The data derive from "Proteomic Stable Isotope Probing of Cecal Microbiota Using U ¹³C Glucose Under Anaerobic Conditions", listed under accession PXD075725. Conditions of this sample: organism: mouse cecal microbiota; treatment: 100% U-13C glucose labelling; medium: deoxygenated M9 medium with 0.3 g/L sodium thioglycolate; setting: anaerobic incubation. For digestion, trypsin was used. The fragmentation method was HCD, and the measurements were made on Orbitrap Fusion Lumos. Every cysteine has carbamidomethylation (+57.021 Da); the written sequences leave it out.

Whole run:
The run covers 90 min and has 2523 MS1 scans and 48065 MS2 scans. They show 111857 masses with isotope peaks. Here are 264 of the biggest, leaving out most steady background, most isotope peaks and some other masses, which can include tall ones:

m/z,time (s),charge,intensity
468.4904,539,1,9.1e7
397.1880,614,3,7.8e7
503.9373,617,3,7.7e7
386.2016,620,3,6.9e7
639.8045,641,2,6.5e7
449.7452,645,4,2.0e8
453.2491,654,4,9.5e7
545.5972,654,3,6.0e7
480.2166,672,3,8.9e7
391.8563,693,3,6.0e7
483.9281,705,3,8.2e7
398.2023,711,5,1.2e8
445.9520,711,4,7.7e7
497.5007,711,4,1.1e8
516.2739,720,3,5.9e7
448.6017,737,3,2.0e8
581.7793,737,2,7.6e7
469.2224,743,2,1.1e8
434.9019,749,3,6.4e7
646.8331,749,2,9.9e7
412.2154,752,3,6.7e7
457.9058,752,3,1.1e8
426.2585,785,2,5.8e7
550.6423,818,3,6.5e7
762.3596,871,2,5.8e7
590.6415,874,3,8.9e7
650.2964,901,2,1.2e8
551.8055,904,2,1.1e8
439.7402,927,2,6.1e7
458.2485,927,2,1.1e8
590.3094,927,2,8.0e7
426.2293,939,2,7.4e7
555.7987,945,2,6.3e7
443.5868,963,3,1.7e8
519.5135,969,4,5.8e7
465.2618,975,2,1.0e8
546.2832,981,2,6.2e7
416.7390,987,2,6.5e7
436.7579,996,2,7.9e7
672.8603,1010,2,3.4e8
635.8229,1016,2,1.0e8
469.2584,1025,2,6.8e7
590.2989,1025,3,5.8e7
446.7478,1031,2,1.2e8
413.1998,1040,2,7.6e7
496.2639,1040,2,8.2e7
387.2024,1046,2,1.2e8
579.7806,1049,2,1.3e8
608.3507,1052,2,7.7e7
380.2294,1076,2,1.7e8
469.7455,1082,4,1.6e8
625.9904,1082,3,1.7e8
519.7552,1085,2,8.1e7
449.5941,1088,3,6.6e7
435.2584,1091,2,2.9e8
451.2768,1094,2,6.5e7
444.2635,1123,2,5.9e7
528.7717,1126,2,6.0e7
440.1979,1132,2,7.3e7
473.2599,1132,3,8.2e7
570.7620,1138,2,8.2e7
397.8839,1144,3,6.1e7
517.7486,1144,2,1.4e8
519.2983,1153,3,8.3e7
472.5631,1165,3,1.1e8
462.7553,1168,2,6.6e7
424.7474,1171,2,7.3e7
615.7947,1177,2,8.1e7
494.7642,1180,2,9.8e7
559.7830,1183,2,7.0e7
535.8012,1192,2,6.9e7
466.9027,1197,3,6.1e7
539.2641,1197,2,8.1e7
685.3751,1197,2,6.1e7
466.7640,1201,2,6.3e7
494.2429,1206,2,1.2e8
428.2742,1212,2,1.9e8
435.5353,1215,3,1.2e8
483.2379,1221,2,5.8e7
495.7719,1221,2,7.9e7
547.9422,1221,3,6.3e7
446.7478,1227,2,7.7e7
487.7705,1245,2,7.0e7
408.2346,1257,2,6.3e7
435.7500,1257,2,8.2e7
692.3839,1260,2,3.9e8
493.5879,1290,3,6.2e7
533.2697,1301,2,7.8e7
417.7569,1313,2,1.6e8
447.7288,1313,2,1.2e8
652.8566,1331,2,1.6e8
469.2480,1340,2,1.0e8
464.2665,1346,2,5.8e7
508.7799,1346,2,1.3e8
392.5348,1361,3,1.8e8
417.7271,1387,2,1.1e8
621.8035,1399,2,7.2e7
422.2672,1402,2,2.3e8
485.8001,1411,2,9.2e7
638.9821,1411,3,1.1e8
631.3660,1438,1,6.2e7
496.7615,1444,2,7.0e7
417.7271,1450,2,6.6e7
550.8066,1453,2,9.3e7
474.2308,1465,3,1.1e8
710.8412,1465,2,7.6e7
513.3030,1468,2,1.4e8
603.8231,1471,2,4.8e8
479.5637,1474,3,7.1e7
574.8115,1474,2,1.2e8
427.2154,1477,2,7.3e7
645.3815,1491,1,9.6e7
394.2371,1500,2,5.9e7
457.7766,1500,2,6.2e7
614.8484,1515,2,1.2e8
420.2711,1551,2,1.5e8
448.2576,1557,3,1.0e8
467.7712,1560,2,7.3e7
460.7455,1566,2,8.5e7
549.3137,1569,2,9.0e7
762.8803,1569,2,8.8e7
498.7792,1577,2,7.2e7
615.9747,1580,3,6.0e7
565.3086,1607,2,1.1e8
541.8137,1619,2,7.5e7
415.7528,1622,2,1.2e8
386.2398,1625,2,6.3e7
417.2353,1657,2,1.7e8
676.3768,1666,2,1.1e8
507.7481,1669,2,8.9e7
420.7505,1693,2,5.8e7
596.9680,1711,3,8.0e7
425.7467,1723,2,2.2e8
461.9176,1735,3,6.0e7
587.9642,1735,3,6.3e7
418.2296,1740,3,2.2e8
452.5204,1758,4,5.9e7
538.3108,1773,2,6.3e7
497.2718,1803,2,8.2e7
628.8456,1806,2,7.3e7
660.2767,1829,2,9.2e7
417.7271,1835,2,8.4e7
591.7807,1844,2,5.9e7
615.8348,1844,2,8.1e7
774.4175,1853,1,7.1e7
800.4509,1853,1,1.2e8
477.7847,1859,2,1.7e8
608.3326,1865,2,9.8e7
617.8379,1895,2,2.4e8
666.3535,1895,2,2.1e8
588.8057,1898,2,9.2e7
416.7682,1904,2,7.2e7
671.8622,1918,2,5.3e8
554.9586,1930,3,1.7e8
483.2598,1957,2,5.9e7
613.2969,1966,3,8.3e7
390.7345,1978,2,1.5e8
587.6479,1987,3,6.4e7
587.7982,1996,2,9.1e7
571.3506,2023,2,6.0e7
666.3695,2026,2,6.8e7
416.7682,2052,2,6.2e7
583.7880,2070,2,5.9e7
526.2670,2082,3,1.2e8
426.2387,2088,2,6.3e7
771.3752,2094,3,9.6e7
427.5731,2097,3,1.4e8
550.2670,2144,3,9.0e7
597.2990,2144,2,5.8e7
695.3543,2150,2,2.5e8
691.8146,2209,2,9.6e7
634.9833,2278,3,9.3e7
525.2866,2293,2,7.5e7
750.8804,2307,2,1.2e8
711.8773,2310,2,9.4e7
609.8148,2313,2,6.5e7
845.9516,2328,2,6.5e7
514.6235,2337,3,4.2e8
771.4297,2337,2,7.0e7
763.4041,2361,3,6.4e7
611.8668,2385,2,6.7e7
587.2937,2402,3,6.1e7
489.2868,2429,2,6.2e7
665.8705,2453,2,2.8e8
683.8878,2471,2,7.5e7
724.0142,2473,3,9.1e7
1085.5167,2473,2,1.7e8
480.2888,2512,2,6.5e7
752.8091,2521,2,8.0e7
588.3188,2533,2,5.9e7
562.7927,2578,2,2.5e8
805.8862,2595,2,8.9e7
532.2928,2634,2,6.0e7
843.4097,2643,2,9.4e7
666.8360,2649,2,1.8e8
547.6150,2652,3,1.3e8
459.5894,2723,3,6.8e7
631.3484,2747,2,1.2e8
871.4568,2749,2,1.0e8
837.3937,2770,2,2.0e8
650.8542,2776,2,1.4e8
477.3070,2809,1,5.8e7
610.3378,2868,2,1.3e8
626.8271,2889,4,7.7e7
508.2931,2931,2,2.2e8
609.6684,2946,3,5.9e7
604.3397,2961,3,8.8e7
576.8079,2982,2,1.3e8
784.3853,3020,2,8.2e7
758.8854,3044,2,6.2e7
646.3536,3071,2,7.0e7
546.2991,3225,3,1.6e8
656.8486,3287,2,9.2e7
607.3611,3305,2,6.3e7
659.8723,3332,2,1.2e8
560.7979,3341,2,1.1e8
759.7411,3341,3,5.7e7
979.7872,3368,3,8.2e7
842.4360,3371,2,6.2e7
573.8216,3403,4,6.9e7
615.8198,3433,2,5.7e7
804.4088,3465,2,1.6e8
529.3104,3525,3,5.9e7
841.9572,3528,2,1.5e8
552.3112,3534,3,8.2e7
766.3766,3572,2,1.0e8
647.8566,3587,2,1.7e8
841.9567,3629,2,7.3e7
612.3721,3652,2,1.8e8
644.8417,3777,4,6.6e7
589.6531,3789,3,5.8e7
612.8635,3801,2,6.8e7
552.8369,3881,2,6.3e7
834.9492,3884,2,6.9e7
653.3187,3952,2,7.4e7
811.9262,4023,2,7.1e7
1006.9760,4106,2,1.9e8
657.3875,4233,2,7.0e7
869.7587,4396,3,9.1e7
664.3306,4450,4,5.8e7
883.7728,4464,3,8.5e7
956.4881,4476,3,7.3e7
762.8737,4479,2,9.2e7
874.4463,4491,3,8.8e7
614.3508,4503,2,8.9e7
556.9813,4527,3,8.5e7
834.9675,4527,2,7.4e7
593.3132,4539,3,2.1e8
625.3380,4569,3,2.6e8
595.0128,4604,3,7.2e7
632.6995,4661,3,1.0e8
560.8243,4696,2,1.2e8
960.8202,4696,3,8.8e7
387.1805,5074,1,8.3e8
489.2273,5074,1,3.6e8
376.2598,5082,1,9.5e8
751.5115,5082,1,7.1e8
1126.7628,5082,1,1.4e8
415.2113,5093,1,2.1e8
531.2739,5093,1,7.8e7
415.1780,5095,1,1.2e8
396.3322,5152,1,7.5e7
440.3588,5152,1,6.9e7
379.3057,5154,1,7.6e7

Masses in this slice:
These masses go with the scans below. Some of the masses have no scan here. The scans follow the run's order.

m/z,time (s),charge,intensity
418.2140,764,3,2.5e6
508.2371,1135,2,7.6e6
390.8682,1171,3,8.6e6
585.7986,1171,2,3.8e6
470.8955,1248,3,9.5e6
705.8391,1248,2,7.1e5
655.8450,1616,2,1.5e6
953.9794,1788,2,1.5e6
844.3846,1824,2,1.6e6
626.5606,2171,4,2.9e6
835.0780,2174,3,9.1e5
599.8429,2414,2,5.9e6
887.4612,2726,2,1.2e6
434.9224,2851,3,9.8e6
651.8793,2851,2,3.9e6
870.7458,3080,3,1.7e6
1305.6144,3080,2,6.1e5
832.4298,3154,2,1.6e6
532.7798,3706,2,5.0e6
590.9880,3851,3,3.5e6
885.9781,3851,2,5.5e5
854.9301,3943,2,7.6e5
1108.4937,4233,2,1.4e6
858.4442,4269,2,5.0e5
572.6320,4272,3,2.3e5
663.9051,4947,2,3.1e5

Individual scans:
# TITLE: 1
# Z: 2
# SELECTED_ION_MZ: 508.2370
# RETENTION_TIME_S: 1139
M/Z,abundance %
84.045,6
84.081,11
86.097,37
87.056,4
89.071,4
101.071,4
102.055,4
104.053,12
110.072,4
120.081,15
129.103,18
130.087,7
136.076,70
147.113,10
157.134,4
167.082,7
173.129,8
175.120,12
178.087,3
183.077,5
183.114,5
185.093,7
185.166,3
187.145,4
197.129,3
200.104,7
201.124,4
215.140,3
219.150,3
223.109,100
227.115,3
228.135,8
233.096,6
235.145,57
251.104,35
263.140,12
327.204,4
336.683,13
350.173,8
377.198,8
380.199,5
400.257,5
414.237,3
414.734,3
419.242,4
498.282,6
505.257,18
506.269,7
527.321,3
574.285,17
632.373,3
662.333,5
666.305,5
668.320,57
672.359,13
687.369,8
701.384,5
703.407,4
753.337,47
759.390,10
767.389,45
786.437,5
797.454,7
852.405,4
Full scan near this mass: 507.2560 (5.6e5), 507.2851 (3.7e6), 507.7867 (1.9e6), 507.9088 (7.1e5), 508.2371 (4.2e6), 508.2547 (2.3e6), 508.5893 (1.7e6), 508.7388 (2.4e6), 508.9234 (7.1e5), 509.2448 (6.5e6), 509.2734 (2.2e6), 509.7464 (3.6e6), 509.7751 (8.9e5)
Putative peptide: YVSCSPFR
Probability correct: 90%
Marked peaks: 136.076: immonium Y, 235.145: a2, 753.337: y6, 120.081: immonium F, 263.140: b2, 175.120: y1, 350.173: b3, 506.269: y4, 666.305: y5, 852.405: y7, 419.242: y3

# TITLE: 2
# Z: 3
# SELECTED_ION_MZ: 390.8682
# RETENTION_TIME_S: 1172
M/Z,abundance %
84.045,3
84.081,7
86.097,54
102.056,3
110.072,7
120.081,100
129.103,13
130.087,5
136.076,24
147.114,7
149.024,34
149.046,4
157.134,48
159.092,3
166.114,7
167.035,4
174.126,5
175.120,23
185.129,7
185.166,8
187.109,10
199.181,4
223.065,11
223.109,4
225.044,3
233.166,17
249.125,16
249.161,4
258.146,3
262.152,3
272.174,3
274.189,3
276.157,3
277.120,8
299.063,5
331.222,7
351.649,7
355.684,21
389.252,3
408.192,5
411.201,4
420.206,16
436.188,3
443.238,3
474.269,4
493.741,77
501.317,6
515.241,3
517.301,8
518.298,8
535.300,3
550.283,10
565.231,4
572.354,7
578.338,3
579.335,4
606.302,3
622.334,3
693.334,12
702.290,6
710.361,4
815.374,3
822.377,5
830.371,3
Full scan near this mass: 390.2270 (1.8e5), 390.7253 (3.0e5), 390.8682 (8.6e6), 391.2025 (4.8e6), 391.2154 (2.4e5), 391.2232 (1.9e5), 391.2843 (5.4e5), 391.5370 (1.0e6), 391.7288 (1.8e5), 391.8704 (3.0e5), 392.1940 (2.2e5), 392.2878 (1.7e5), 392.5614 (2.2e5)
Putative peptide: ALFESYERR
Probability correct: 99%
Marked peaks: 120.081: immonium F, 493.741: y7^2, 86.097: immonium L/I, 157.134: a2, 136.076: immonium Y, 175.120: y1, 355.684: y5^2, 420.206: y6^2, 249.125: internal FE-CO, 693.334: b6-H2O, 550.283: y8^2, 277.120: internal FE, 331.222: y2, 166.114: y2^2, 185.129: b2, 822.377: b7-H2O, 411.201: y6-H2O^2, 710.361: y5, 443.238: y3-NH3, 102.056: immonium E, 84.045: immonium E-H2O, 606.302: y4-NH3

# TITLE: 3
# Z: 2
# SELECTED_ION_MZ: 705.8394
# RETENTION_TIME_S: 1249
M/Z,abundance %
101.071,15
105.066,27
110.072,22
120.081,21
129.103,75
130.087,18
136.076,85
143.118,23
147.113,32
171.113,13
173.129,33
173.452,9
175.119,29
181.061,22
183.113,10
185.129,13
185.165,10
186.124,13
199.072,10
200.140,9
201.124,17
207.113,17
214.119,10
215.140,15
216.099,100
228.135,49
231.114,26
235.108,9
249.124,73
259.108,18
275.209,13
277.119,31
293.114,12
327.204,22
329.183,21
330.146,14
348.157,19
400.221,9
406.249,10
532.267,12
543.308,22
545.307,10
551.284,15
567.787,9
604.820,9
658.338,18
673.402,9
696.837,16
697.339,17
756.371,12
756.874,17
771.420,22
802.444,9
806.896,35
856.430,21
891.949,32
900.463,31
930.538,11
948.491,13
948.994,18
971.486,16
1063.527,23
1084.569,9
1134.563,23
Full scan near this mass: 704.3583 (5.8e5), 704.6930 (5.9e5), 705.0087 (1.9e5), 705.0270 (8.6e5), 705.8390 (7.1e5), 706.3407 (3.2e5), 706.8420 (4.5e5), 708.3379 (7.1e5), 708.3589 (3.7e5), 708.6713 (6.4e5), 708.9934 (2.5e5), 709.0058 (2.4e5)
Putative peptide: EFAYEIDHMKK
Probability correct: 99%
Marked peaks: 136.076: immonium Y, 129.103: y1-H2O, 249.124: a2, 147.113: y1, 277.119: b2, 900.463: y7, 1063.527: y8, 1134.563: y9, 110.072: immonium H, 543.308: y4, 771.420: y6, 120.081: immonium F, 348.157: b3, 130.087: y1-NH3, 259.108: b2-H2O, 658.338: y5, 697.339: precursor-H2O^2 M+1, 696.837: precursor-H2O^2, 330.146: b3-H2O, 275.209: y2, 532.267: y8^2, 406.249: y3, 567.787: y9^2

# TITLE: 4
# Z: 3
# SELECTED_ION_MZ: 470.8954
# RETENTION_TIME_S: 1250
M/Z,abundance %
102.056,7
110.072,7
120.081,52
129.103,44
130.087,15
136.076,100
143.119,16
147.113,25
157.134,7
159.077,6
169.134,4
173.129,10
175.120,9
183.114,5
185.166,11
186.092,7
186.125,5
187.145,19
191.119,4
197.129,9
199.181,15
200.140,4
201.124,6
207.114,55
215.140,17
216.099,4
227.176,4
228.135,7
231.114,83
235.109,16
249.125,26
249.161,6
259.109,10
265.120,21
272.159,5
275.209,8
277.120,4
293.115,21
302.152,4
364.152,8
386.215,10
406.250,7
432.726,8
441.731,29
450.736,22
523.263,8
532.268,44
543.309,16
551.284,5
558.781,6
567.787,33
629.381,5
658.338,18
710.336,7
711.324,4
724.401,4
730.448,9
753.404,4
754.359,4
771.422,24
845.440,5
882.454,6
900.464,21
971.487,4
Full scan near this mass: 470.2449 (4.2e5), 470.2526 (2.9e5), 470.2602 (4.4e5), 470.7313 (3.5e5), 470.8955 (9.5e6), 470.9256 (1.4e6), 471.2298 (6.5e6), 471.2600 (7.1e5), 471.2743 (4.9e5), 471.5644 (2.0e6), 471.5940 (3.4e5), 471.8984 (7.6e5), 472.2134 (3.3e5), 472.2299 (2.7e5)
Same neutral mass as scan 3, at another charge and at about the same time. Shared peaks include scan 3's y2, y3, y4, y5, y6, y7, y8^2 and y9^2.
Putative peptide: EFAYEIDHMKK
Probability correct: 99%
Marked peaks: 136.076: immonium Y, 207.114: internal AY-CO, 120.081: immonium F, 532.268: y8^2, 129.103: y1-H2O, 567.787: y9^2, 441.731: y7-H2O^2, 249.125: a2, 147.113: y1, 771.422: y6, 450.736: y7^2, 900.464: y7, 293.115: internal YE, 265.120: internal YE-CO, 658.338: y5, 543.309: y4, 235.109: internal AY, 130.087: y1-NH3, 259.109: b2-H2O, 386.215: y6^2, 275.209: y2, 523.263: y8-H2O^2, 364.152: internal AYE, 102.056: a1, 406.250: y3, 110.072: immonium H, 882.454: y7-H2O, 558.781: y9-H2O^2, 272.159: y4^2, 753.404: y6-H2O, 277.120: b2

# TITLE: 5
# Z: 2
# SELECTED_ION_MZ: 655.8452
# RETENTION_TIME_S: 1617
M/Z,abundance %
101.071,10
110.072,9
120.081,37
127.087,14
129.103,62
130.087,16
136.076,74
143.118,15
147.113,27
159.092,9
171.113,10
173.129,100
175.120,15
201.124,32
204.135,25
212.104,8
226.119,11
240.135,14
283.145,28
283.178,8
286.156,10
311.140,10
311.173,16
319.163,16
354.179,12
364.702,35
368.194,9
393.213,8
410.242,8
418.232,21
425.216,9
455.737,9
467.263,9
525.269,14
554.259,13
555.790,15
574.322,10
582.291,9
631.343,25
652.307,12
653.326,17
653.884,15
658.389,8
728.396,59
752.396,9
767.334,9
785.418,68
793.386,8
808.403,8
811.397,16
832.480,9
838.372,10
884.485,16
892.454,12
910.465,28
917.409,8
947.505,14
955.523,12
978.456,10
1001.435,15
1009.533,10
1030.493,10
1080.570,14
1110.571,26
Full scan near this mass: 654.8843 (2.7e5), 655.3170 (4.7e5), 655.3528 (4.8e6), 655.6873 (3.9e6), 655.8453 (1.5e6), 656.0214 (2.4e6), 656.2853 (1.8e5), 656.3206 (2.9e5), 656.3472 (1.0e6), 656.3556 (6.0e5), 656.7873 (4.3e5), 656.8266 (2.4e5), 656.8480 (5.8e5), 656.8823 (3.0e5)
Putative peptide: TVYDEVDKTIK
Probability correct: 90%
Marked peaks: 173.129: a2, 136.076: immonium Y, 129.103: y1-H2O, 201.124: b2, 147.113: y1, 1110.571: y9, 130.087: y1-NH3, 555.790: y9^2, 947.505: y8, 832.480: y7
Another precursor seems to contribute: EKPQQAEVVAVGPGGVVDGK/3 at m/z 655.35, with 204.135: y2, 319.163: y3, 418.232: y4, 574.322: y6, 631.343: y7, 728.396: y8, 785.418: y9, 811.397: b7, 884.485: y10, 910.465: b8, 955.523: y11, 1009.533: b9, 1080.570: b10

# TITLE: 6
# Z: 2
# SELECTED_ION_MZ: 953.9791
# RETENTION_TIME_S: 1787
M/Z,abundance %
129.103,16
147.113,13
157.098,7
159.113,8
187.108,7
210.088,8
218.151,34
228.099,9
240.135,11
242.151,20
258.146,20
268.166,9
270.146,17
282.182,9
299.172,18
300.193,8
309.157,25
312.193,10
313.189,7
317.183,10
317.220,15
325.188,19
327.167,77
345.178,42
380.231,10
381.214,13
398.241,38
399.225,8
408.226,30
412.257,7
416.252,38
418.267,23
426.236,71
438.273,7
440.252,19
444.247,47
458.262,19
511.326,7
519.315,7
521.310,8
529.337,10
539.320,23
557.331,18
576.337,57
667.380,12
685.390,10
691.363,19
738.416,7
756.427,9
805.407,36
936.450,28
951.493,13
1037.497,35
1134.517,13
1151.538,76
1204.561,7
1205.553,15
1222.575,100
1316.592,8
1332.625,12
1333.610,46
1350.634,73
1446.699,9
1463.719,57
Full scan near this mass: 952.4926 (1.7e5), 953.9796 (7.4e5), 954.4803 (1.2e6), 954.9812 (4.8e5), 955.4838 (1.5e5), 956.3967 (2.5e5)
Putative peptide: VGTSVIQANTMNDGTTVAK
Probability correct: 99%
Marked peaks: 1222.575: y12, 327.167: b4-H2O, 1151.538: y11, 1350.634: y13, 426.236: b5-H2O, 1463.719: y14, 576.337: y6, 444.247: b5, 1333.610: y13-NH3, 345.178: b4, 416.252: a5, 805.407: y8, 1037.497: y10, 218.151: y2, 936.450: y9, 539.320: b6-H2O, 418.267: y4, 258.146: b3, 242.151: internal IQ, 691.363: y7, 557.331: b6, 129.103: a2, 317.220: y3, 1205.553: y12-NH3, 1134.517: y11-NH3, 147.113: y1, 1332.625: y13-H2O, 667.380: b7-H2O, 240.135: b3-H2O, 529.337: a6, 685.390: b7, 317.183: a4, 756.427: b8, 1446.699: y14-NH3, 300.193: y3-NH3, 159.113: internal SV-CO, 157.098: b2, 313.189: internal IQA, 412.257: internal VIQA, 738.416: b8-H2O, 1204.561: y12-H2O, 519.315: y5, 187.108: internal SV

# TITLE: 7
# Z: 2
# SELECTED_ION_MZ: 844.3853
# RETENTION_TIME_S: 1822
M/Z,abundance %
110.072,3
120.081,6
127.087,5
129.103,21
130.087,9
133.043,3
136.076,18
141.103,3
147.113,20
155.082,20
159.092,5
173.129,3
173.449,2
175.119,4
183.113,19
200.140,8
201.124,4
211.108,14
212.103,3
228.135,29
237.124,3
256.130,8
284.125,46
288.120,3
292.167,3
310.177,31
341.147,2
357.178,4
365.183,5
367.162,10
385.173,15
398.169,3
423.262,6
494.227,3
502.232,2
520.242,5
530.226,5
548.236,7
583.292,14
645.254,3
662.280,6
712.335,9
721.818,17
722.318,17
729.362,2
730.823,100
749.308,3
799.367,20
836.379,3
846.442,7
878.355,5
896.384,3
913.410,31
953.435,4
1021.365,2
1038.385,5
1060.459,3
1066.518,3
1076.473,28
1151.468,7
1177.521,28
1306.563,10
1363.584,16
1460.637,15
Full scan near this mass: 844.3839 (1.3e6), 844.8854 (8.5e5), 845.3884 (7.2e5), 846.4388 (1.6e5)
Putative peptide: LNPGETYNSECIYK
Probability correct: 99%
Marked peaks: 730.823: y12^2, 284.125: internal PGE, 310.177: y2, 913.410: y7, 228.135: b2, 1076.473: y8, 1177.521: y9, 129.103: y1-H2O, 155.082: internal PG, 147.113: y1, 799.367: y6, 136.076: immonium Y, 722.318: y12-H2O^2 M+1, 721.818: y12-H2O^2, 1363.584: y11, 1460.637: y12, 385.173: internal PGET, 211.108: b2-NH3, 583.292: y4, 1306.563: y10, 130.087: y1-NH3, 712.335: y5, 200.140: a2, 548.236: internal PGETY, 662.280: internal PGETYN, 423.262: y3, 365.183: b4-NH3, 127.087: internal PG-CO, 530.226: y8-NH3^2, 212.103: internal NP, 292.167: y2-H2O, 133.043: immonium C(cam), 896.384: y7-NH3, 494.227: b5-NH3, 398.169: internal NPGE, 288.120: internal GET

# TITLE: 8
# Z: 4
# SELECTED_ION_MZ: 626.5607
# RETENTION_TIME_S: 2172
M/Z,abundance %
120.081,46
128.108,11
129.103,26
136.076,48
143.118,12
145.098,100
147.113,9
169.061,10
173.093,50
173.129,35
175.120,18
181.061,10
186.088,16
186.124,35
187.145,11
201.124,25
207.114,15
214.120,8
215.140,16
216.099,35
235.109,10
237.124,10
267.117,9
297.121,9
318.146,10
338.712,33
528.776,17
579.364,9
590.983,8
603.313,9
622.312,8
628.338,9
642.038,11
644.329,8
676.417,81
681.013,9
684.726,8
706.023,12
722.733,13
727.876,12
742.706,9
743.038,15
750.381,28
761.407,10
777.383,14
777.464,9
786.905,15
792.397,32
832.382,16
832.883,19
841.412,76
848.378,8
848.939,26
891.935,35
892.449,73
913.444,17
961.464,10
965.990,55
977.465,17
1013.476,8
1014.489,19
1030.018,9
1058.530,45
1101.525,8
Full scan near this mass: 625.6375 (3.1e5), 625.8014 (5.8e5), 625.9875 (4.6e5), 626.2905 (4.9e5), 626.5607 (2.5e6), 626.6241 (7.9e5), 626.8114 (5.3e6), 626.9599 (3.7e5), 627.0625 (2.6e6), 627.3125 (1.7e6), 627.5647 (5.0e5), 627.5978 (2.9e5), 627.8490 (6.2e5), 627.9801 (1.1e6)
Putative peptide: TASQGQFSIEDRDQYTPYIKR
Probability correct: 99%
Marked peaks: 145.098: a2, 676.417: y5, 892.449: y14^2, 965.990: y15^2, 173.093: b2, 136.076: immonium Y, 120.081: immonium F, 1058.530: y17^2, 216.099: internal SQ, 173.129: internal SI-CO, 338.712: y5^2, 792.397: y12^2, 848.939: y13^2, 201.124: internal SI, 175.120: y1, 186.088: internal QG, 207.114: internal FS-CO, 706.023: y17^3, 727.876: y11^2, 235.109: internal FS, 777.464: y6, 1030.018: y16^2, 579.364: y4, 622.312: precursor-NH3^4, 644.329: y15^3

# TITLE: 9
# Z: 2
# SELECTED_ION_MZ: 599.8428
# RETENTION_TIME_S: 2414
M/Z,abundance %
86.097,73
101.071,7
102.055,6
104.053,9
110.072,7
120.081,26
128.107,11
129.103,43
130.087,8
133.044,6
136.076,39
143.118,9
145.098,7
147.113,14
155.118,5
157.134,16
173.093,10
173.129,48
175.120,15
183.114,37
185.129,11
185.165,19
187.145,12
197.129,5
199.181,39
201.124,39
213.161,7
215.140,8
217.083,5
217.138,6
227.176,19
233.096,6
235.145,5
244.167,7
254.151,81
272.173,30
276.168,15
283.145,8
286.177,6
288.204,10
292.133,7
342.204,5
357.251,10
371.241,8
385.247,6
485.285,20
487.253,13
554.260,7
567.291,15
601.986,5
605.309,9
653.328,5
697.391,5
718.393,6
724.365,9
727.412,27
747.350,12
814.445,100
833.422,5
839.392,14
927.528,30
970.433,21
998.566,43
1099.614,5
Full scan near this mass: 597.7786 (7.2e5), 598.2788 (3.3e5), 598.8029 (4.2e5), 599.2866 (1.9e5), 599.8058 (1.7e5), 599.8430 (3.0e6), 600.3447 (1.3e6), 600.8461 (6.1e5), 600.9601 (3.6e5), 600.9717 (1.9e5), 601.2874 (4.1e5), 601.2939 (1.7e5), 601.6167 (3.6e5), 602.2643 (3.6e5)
Putative peptide: VTALSELNVPR
Probability correct: 99%
Marked peaks: 814.445: y7, 254.151: b3-H2O, 86.097: immonium L/I, 173.129: a2, 998.566: y9, 201.124: b2, 183.114: b2-H2O, 272.173: y2, 727.412: y6, 485.285: y4, 157.134: internal AL-CO, 175.120: y1, 185.129: internal AL, 173.093: internal TA, 357.251: a4, 371.241: y3, 145.098: internal TA-CO, 244.167: a3, 286.177: internal TAL, 102.055: immonium E, 385.247: b4, 1099.614: y10, 197.129: internal VP, 217.083: internal SE

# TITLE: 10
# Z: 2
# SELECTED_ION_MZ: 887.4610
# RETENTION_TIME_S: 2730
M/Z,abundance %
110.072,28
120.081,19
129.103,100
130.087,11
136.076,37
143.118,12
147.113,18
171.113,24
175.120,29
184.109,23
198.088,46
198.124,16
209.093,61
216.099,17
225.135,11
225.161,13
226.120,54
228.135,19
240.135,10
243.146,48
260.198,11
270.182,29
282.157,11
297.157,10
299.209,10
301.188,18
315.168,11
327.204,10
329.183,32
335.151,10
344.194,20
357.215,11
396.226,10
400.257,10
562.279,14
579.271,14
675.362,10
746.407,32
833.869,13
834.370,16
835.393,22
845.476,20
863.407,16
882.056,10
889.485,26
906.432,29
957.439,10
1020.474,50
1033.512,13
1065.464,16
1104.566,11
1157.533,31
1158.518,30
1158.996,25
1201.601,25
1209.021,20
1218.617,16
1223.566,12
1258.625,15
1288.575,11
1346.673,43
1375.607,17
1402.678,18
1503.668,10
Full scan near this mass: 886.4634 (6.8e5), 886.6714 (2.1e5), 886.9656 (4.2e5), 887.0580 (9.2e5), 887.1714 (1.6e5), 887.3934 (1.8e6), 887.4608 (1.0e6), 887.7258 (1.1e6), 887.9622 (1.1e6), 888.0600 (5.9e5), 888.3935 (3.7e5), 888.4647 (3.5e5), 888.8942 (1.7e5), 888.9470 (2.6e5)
Putative peptide: GSALVGANCVVGNSVELK
Probability correct: 99%
Marked peaks: 129.103: y1-H2O, 198.088: b3-H2O, 1346.673: y13, 746.407: y7, 329.183: b4, 270.182: internal LVG, 1201.601: y11-NH3, 845.476: y8, 228.135: internal VGA, 301.188: a4, 147.113: y1, 216.099: b3, 1218.617: y11, 260.198: y2, 130.087: y1-NH3, 1104.566: y10
Another precursor seems to contribute: NKTGEGCFVYQSMHNACLNLCR/3 at m/z 887.06, with 175.120: y1, 243.146: b2, 335.151: y2, 344.194: b3, 562.279: y4, 675.362: y5, 835.393: y6, 906.432: y7, 1020.474: y8, 1157.533: y9, 1288.575: y10, 1375.607: y11, 1503.668: y12

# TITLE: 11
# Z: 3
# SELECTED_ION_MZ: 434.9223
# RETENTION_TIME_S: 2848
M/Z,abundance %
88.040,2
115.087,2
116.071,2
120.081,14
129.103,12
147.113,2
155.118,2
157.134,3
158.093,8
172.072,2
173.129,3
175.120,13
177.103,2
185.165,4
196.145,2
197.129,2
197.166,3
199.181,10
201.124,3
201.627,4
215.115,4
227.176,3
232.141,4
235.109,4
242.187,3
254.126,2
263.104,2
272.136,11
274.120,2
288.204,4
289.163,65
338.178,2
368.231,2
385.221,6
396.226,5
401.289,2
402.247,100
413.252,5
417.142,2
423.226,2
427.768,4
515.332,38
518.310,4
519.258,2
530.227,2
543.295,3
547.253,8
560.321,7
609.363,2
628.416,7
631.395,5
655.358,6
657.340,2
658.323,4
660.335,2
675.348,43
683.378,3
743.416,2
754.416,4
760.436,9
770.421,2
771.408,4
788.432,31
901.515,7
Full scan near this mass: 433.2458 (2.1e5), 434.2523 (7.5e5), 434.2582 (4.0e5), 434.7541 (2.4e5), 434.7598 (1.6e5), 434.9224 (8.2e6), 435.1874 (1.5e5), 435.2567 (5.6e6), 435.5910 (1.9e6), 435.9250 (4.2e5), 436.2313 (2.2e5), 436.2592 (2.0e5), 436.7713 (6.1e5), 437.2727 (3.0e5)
Putative peptide: KIGNFDIIIGGR
Probability correct: 99%
Marked peaks: 402.247: y4, 289.163: y3, 675.348: b6, 515.332: y5, 788.432: b7, 120.081: immonium F, 175.120: y1, 272.136: y3-NH3, 199.181: internal II-CO, 760.436: a7, 158.093: y1-NH3, 901.515: b8, 628.416: y6, 560.321: b5, 385.221: y4-NH3, 396.226: b4-NH3, 413.252: b4, 201.627: y4^2, 658.323: b6-NH3, 235.109: internal FD-CO, 771.408: b7-NH3, 215.115: y2-NH3, 232.141: y2, 227.176: internal II, 242.187: b2, 543.295: b5-NH3, 263.104: internal FD, 657.340: b6-H2O, 770.421: b7-H2O, 88.040: immonium D, 338.178: b6^2, 172.072: internal GN

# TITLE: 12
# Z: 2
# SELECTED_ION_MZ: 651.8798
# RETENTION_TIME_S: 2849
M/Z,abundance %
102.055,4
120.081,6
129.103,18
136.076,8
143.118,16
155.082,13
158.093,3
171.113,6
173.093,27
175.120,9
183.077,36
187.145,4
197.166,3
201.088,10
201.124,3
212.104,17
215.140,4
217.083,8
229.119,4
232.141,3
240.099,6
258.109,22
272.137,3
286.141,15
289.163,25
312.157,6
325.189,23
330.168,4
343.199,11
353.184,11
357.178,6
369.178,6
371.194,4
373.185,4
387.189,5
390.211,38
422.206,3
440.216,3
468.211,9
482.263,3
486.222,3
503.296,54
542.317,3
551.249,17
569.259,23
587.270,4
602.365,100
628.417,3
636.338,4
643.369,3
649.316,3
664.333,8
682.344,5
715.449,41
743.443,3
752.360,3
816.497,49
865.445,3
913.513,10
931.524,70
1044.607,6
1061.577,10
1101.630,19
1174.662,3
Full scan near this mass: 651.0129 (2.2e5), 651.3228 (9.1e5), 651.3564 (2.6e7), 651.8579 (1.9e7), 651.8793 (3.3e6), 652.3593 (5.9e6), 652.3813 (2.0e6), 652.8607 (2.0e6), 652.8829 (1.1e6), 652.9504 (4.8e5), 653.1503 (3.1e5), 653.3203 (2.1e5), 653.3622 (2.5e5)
Same neutral mass as scan 11, at another charge and at about the same time. Recurring here: that scan's y1, y2, y3 and y6.
Putative peptide: KIGNFDIIIGGR
Probability correct: 90%
Marked peaks: 289.163: y3, 1061.577: y10, 175.120: y1, 120.081: immonium F, 628.417: y6, 232.141: y2, 743.443: y7, 1174.662: y11, 272.137: y3-NH3, 158.093: y1-NH3, 643.369: precursor-NH3^2
Another precursor seems to contribute: EAGLDTIVLTGGR/2 at m/z 651.36, with 201.088: b2, 258.109: b3, 371.194: b4, 390.211: y4, 486.222: b5, 503.296: y5, 587.270: b6, 602.365: y6, 715.449: y7, 816.497: y8, 931.524: y9, 1044.607: y10, 1101.630: y11

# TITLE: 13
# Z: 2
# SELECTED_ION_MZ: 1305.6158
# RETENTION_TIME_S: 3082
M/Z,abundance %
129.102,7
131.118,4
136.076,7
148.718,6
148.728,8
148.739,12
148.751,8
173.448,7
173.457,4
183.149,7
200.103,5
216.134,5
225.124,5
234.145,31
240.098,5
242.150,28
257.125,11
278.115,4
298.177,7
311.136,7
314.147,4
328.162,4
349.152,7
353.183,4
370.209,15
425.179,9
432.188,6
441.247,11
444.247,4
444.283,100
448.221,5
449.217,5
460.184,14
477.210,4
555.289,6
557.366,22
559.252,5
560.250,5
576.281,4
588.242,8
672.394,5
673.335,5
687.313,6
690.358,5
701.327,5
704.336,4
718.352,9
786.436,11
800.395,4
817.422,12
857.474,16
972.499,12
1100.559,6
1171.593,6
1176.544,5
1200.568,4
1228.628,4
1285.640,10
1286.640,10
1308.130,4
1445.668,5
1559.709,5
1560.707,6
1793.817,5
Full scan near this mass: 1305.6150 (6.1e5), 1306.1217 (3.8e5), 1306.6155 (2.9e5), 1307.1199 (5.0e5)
Putative peptide: IQQAGGYVSFNCGGAQDANDLPISK
Probability correct: 99%
Marked peaks: 444.283: y4, 234.145: y2, 242.150: b2, 557.366: y5, 857.474: y8, 370.209: b3, 817.422: b8, 972.499: y9, 441.247: b4, 786.436: y7, 257.125: internal QQ, 1286.640: y13 M+1, 1285.640: y13, 718.352: b7, 298.177: internal PIS, 349.152: internal SFN, 129.102: y1-H2O, 136.076: immonium Y, 1100.559: y10, 555.289: b6, 1171.593: y11, 1560.707: y15 M+1, 216.134: y2-H2O, 1559.709: y15, 1793.817: y17, 225.124: b2-NH3, 672.394: y6, 690.358: a7, 701.327: b7-NH3, 200.103: internal QA, 1445.668: y14, 448.221: internal VSFN, 800.395: b8-NH3, 328.162: internal QQA, 278.115: internal GGY, 1228.628: y12, 314.147: internal QAGG, 353.183: b3-NH3

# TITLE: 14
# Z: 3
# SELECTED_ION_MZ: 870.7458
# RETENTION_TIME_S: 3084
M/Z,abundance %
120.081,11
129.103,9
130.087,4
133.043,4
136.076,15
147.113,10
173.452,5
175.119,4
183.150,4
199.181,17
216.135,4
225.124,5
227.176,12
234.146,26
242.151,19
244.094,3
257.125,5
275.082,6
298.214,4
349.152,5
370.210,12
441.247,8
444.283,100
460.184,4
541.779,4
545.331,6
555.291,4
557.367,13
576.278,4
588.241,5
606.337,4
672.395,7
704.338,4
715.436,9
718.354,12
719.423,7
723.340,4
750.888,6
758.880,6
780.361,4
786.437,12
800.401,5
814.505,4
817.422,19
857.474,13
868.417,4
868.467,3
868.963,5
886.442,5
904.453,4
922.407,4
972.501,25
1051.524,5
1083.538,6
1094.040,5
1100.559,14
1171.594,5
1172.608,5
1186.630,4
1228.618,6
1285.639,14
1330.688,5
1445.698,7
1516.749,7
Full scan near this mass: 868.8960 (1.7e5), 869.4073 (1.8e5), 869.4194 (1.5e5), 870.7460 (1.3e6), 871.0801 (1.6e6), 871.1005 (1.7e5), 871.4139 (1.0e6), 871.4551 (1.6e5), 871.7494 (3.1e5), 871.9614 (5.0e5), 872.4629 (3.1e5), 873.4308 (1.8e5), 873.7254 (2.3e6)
Same neutral mass as scan 13, in a different charge state and at about the same time. The peaks in common include that scan's y6, y7, y8, y9, y10, y11, y12 and y13.
Putative peptide: IQQAGGYVSFNCGGAQDANDLPISK
Probability correct: 99%
Marked peaks: 444.283: y4, 234.146: y2, 972.501: y9, 242.151: b2, 817.422: b8, 136.076: immonium Y, 1285.639: y13, 1100.559: y10, 857.474: y8, 557.367: y5, 718.354: b7, 786.437: y7, 370.210: b3, 120.081: immonium F, 147.113: y1, 129.103: y1-H2O, 441.247: b4, 672.395: y6, 275.082: internal NC, 1083.538: y10-NH3, 1228.618: y12, 800.401: b8-NH3, 886.442: b9-H2O, 1051.524: b10, 225.124: b2-NH3, 1172.608: y11 M+1, 1171.594: y11, 257.125: internal QQ, 349.152: internal SFN, 723.340: y14^2, 904.453: b9, 541.779: y10-H2O^2, 555.291: b6, 130.087: y1-NH3, 216.135: y2-H2O, 780.361: y15^2, 133.043: immonium C(cam), 244.094: internal QD

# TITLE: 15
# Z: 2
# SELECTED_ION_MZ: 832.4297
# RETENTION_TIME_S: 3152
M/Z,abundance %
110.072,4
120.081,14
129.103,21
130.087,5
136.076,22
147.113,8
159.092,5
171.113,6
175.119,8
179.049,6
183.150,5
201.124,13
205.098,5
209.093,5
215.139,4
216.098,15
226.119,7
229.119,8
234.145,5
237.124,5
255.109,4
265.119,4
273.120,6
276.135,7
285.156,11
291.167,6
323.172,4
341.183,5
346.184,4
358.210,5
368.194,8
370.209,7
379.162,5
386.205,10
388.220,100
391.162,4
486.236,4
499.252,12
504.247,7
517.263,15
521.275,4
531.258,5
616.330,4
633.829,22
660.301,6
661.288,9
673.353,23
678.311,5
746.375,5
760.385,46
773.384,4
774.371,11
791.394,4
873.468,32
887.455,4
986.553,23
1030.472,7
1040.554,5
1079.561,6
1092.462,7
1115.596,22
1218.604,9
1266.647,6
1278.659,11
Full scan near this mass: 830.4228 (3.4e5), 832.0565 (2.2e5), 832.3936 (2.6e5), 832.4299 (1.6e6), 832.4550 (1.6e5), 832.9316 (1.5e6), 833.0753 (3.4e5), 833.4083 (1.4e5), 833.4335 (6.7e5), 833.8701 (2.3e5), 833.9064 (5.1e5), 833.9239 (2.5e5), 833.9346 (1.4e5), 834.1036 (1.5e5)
Putative peptide: LGNTYELLSGVEPGSK
Probability correct: 99%
Marked peaks: 388.220: y4, 760.385: y8, 873.468: y9, 673.353: y7, 986.553: y10, 136.076: immonium Y, 1115.596: y11, 129.103: y1-H2O, 517.263: y5, 216.098: internal NT, 201.124: internal LS, 499.252: y5-H2O, 285.156: b3, 1278.659: y12, 774.371: b7-NH3, 386.205: b4, 661.288: b6-NH3, 368.194: b4-H2O, 147.113: y1, 229.119: internal VE, 370.209: y4-H2O, 171.113: b2, 291.167: y3, 273.120: internal GNT, 660.301: b6-H2O, 234.145: y2, 678.311: b6, 237.124: internal TY-CO, 531.258: b5-H2O, 358.210: a4, 379.162: internal NTY, 130.087: y1-NH3, 255.109: internal GNT-H2O, 616.330: y6, 773.384: b7-H2O, 791.394: b7, 265.119: internal TY, 887.455: b8-NH3

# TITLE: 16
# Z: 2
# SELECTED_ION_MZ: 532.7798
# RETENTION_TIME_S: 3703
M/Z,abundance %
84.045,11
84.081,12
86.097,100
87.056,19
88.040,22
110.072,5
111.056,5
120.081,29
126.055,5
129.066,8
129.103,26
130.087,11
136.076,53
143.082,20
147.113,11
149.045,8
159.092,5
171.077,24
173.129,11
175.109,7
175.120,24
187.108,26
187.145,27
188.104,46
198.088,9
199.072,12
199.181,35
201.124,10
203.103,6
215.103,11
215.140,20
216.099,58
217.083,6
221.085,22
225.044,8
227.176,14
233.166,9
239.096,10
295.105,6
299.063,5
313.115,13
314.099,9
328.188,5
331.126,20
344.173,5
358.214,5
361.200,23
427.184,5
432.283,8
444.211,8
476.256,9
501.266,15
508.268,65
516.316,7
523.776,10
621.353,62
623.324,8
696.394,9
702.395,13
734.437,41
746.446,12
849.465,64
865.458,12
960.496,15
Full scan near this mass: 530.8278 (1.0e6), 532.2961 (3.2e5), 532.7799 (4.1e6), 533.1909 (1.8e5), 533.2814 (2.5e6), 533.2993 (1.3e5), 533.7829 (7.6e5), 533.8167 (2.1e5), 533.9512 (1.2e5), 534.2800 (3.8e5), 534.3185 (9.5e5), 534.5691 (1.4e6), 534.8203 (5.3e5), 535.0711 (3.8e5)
Putative peptide: NTDLLFWR
Probability correct: 99%
Marked peaks: 86.097: immonium L/I, 508.268: y3, 849.465: y6, 621.353: y4, 216.099: b2, 188.104: a2, 734.437: y5, 199.181: internal LL-CO, 120.081: immonium F, 175.120: y1, 361.200: y2, 88.040: immonium D, 331.126: b3, 87.056: a1, 227.176: internal LL, 313.115: b3-H2O, 199.072: b2-NH3, 523.776: precursor-H2O^2, 314.099: b3-NH3, 198.088: b2-H2O, 444.211: b4, 217.083: internal TD, 344.173: y2-NH3, 159.092: immonium W, 427.184: b4-NH3

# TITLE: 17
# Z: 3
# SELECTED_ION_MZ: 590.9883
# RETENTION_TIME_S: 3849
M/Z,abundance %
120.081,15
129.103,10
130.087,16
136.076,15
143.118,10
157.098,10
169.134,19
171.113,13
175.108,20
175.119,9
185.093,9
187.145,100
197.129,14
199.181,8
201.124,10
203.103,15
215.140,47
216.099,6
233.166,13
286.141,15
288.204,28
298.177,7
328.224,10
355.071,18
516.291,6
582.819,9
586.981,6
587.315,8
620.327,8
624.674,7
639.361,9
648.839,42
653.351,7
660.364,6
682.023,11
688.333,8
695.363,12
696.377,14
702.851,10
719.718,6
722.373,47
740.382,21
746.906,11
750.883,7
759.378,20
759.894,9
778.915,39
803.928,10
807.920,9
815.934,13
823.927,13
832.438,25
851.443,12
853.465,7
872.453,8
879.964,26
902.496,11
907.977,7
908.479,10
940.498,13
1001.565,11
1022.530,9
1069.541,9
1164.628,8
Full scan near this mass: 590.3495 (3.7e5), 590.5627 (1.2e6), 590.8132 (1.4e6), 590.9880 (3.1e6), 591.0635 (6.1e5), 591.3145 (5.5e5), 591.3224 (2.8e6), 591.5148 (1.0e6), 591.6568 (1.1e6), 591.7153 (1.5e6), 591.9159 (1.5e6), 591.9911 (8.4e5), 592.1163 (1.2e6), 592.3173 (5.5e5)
Putative peptide: TLLFGGLESISHNINR
Probability correct: 99%
Marked peaks: 187.145: a2, 722.373: y13^2, 215.140: b2, 648.839: y12^2, 778.915: y14^2, 740.382: y6, 120.081: immonium F, 197.129: b2-H2O, 940.498: y8, 171.113: internal GL, 201.124: internal SI, 143.118: internal GL-CO, 328.224: b3, 175.119: y1, 1069.541: y9, 620.327: y11^2, 853.465: y7, 653.351: y5, 516.291: y4

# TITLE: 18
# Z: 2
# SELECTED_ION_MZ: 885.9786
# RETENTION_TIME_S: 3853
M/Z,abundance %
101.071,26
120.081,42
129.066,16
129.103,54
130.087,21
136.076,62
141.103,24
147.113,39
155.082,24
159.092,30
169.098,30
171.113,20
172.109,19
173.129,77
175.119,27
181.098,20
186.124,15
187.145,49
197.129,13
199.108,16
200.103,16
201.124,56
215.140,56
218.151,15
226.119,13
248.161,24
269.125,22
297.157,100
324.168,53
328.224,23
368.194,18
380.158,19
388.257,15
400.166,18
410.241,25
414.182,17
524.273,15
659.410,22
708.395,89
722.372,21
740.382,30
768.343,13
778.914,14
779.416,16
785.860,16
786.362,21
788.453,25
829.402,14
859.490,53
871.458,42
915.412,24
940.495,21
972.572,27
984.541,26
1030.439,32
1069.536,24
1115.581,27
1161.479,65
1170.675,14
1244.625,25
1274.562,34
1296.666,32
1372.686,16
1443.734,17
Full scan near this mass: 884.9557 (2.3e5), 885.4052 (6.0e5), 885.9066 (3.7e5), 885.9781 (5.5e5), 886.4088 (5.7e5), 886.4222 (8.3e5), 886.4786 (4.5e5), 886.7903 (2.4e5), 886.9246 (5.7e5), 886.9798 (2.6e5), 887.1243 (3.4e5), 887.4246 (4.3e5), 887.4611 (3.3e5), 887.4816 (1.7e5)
The same neutral mass as scan 17, at another charge and at about the same time. Shared peaks include scan 17's b2, b3, y1, y6, y8, y9, y13^2 and y14^2.
Putative peptide: TLLFGGLESISHNINR
Probability correct: 90%
Marked peaks: 215.140: b2, 187.145: a2, 120.081: immonium F, 1296.666: y12, 740.382: y6, 175.119: y1, 1069.536: y9, 328.224: b3, 940.495: y8, 722.372: y13^2, 1443.734: y13, 779.416: y14^2 M+1, 778.914: y14^2, 197.129: b2-H2O
Another precursor seems to contribute: GGPGMQEMLYPTSYIK/2 at m/z 886.42, with 147.113: y1, 269.125: b4, 400.166: b5, 708.395: y6, 871.458: y7, 984.541: y8, 1115.581: y9, 1244.625: y10, 1372.686: y11

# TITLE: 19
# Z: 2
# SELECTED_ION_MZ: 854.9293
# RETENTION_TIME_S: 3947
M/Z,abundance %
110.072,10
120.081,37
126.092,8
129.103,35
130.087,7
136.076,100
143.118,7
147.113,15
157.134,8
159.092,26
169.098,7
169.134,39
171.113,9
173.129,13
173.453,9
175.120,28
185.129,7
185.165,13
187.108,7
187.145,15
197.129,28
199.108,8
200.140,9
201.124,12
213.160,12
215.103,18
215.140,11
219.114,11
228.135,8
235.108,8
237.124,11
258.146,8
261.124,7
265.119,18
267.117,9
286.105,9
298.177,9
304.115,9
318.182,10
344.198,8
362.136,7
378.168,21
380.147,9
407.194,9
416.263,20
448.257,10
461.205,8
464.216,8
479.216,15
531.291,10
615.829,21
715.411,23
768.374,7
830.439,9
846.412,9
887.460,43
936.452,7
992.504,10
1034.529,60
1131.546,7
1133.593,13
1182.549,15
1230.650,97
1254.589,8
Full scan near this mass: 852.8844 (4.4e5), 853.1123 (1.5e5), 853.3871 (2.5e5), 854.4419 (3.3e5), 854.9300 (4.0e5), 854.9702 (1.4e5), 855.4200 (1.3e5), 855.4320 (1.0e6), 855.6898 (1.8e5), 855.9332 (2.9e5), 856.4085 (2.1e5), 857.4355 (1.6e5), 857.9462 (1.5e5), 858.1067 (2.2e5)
Putative peptide: VDYTPVFGDAIDLQR
Probability correct: 99%
Marked peaks: 136.076: immonium Y, 1230.650: y11, 1034.529: y9, 887.460: y8, 169.134: internal PV-CO, 120.081: immonium F, 175.120: y1, 197.129: internal PV, 715.411: y6, 615.829: y11^2, 378.168: b3, 416.263: y3, 265.119: internal YT, 215.103: b2, 479.216: b4, 1133.593: y10, 237.124: internal YT-CO, 531.291: y4, 846.412: precursor-NH3^2, 380.147: internal DYT, 171.113: internal TP-CO, 298.177: internal TPV, 830.439: y7, 157.134: internal AI-CO, 461.205: b4-H2O, 199.108: internal TP, 344.198: internal PVF, 187.108: a2, 185.129: internal AI, 362.136: internal DYT-H2O

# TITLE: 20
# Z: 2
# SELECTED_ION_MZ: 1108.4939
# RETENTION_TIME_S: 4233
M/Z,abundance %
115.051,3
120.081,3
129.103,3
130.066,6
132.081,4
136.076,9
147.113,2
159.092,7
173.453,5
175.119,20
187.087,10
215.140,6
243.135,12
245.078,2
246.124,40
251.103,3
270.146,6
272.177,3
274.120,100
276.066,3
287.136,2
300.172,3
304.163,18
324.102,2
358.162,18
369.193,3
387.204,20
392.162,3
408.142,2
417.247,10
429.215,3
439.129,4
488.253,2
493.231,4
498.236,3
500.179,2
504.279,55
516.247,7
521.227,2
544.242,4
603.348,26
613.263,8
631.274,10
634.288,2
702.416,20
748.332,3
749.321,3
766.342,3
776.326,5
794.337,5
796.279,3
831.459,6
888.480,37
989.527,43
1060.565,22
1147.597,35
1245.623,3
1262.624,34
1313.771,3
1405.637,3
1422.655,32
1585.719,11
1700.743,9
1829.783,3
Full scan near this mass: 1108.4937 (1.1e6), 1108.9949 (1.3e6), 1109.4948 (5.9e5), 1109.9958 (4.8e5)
Putative peptide: SWLEDYCDSATGEVVSIER
Probability correct: 99%
Marked peaks: 274.120: b2, 504.279: y4, 989.527: y9, 246.124: a2, 888.480: y8, 1147.597: y11, 1262.624: y12, 1422.655: y13, 603.348: y5, 1060.565: y10, 387.204: b3, 175.119: y1, 702.416: y6, 358.162: internal LED, 304.163: y2, 243.135: internal LE, 1585.719: y14, 417.247: y3, 631.274: b5, 136.076: immonium Y, 1700.743: y15, 613.263: b5-H2O, 516.247: b4, 159.092: immonium W, 831.459: y7, 215.140: internal LE-CO, 776.326: b6-H2O, 794.337: b6, 439.129: internal DYC, 544.242: internal WLED, 272.177: internal WL-CO, 766.342: a6, 429.215: internal WLE, 1405.637: y13-NH3, 276.066: internal CD, 369.193: b3-H2O, 498.236: b4-H2O, 1829.783: y16, 300.172: internal WL, 408.142: internal EDY, 488.253: a4, 287.136: y2-NH3, 245.078: internal ED, 521.227: internal LEDY, 324.102: internal YC

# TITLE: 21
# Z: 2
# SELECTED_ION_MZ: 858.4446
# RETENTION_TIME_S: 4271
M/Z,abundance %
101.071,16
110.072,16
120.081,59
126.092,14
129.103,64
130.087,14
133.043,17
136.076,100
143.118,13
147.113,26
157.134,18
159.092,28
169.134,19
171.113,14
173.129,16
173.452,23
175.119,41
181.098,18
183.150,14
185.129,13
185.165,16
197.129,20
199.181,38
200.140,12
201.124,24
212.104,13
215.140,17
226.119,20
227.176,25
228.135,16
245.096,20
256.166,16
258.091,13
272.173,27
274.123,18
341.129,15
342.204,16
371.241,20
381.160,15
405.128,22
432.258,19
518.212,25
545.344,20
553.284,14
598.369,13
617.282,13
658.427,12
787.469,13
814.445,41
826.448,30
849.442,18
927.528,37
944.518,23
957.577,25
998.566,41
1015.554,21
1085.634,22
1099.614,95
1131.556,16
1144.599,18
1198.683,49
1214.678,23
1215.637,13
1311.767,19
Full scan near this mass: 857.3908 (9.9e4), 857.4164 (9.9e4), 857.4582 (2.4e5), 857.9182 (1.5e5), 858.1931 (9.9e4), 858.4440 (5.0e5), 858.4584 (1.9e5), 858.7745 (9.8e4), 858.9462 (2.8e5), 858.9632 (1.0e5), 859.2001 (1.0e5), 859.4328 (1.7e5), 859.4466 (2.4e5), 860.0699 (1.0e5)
Relative to scan 9, the neutral mass is about 517.20 Da heavier. Shared peaks include scan 9's y1, y2, y3, y7, y9 and y10.
Putative peptide: M(ox)PCLVTALSELNVPR
Probability correct: 99%
Marked peaks: 1099.614: y10, 1198.683: y11, 814.445: y7, 998.566: y9, 175.119: y1, 927.528: y8, 826.448: precursor-CH4SO^2, 272.173: y2, 518.212: b4, 405.128: b3, 371.241: y3, 245.096: b2, 1311.767: y12, 849.442: precursor-H2O^2, 181.098: b2-CH4SO, 133.043: immonium C(cam), 341.129: b3-CH4SO, 553.284: b5-CH4SO, 617.282: b5, 598.369: y5

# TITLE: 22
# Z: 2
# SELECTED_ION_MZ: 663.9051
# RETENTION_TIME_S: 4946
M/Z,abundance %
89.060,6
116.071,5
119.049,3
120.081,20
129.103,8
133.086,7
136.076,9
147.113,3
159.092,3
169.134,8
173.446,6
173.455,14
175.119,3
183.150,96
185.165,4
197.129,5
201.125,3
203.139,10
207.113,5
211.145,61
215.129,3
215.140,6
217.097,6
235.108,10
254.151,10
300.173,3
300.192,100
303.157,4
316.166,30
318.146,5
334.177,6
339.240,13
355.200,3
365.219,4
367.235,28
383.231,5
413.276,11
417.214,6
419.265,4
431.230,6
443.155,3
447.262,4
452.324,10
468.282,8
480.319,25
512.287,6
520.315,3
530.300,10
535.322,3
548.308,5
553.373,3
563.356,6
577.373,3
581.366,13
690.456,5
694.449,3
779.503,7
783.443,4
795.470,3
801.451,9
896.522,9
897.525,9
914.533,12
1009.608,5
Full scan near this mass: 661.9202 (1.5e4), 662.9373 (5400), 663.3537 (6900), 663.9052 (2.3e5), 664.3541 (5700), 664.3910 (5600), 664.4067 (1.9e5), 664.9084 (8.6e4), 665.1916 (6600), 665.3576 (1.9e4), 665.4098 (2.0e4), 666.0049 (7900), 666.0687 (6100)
Putative peptide: FSVLTPVGLLPIA
Probability correct: 75%
Lower-ranked matches: FSVITPVGLLPIA - 20%
The I/L forms fit the peaks equally well.
Marked peaks for the first candidate: 300.192: y3, 316.166: b3-H2O, 367.235: internal PVGL, 480.319: internal PVGLL, 120.081: immonium F, 914.533: b9, 413.276: y4, 254.151: internal PVG, 203.139: y2, 530.300: b5-H2O, 235.108: b2, 801.451: b8, 897.525: b9-H2O M+1, 896.522: b9-H2O, 779.503: y8, 334.177: b3, 217.097: b2-H2O, 207.113: a2, 548.308: b5, 1009.608: b10-H2O, 783.443: b8-H2O, 447.262: b4, 419.265: a4, 520.315: a5, 355.200: internal TPVG, 577.373: internal PVGLLP

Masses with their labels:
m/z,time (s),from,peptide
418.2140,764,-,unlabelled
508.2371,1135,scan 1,YVSCSPFR
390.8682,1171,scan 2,ALFESYERR
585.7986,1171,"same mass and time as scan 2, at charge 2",ALFESYERR
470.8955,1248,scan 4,EFAYEIDHMKK
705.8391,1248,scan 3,EFAYEIDHMKK
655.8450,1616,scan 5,TVYDEVDKTIK
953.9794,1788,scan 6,VGTSVIQANTMNDGTTVAK
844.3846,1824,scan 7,LNPGETYNSECIYK
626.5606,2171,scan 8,TASQGQFSIEDRDQYTPYIKR
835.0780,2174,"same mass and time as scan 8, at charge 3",TASQGQFSIEDRDQYTPYIKR
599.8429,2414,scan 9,VTALSELNVPR
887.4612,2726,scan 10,GSALVGANCVVGNSVELK
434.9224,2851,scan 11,KIGNFDIIIGGR
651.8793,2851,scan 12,KIGNFDIIIGGR
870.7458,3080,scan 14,IQQAGGYVSFNCGGAQDANDLPISK
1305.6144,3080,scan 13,IQQAGGYVSFNCGGAQDANDLPISK
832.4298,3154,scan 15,LGNTYELLSGVEPGSK
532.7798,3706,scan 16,NTDLLFWR
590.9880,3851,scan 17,TLLFGGLESISHNINR
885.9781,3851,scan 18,TLLFGGLESISHNINR
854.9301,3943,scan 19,VDYTPVFGDAIDLQR
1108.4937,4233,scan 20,SWLEDYCDSATGEVVSIER
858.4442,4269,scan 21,M(ox)PCLVTALSELNVPR
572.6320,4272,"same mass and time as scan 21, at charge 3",M(ox)PCLVTALSELNVPR
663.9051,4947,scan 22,FSVLTPVGLLPIA (I or L uncertain)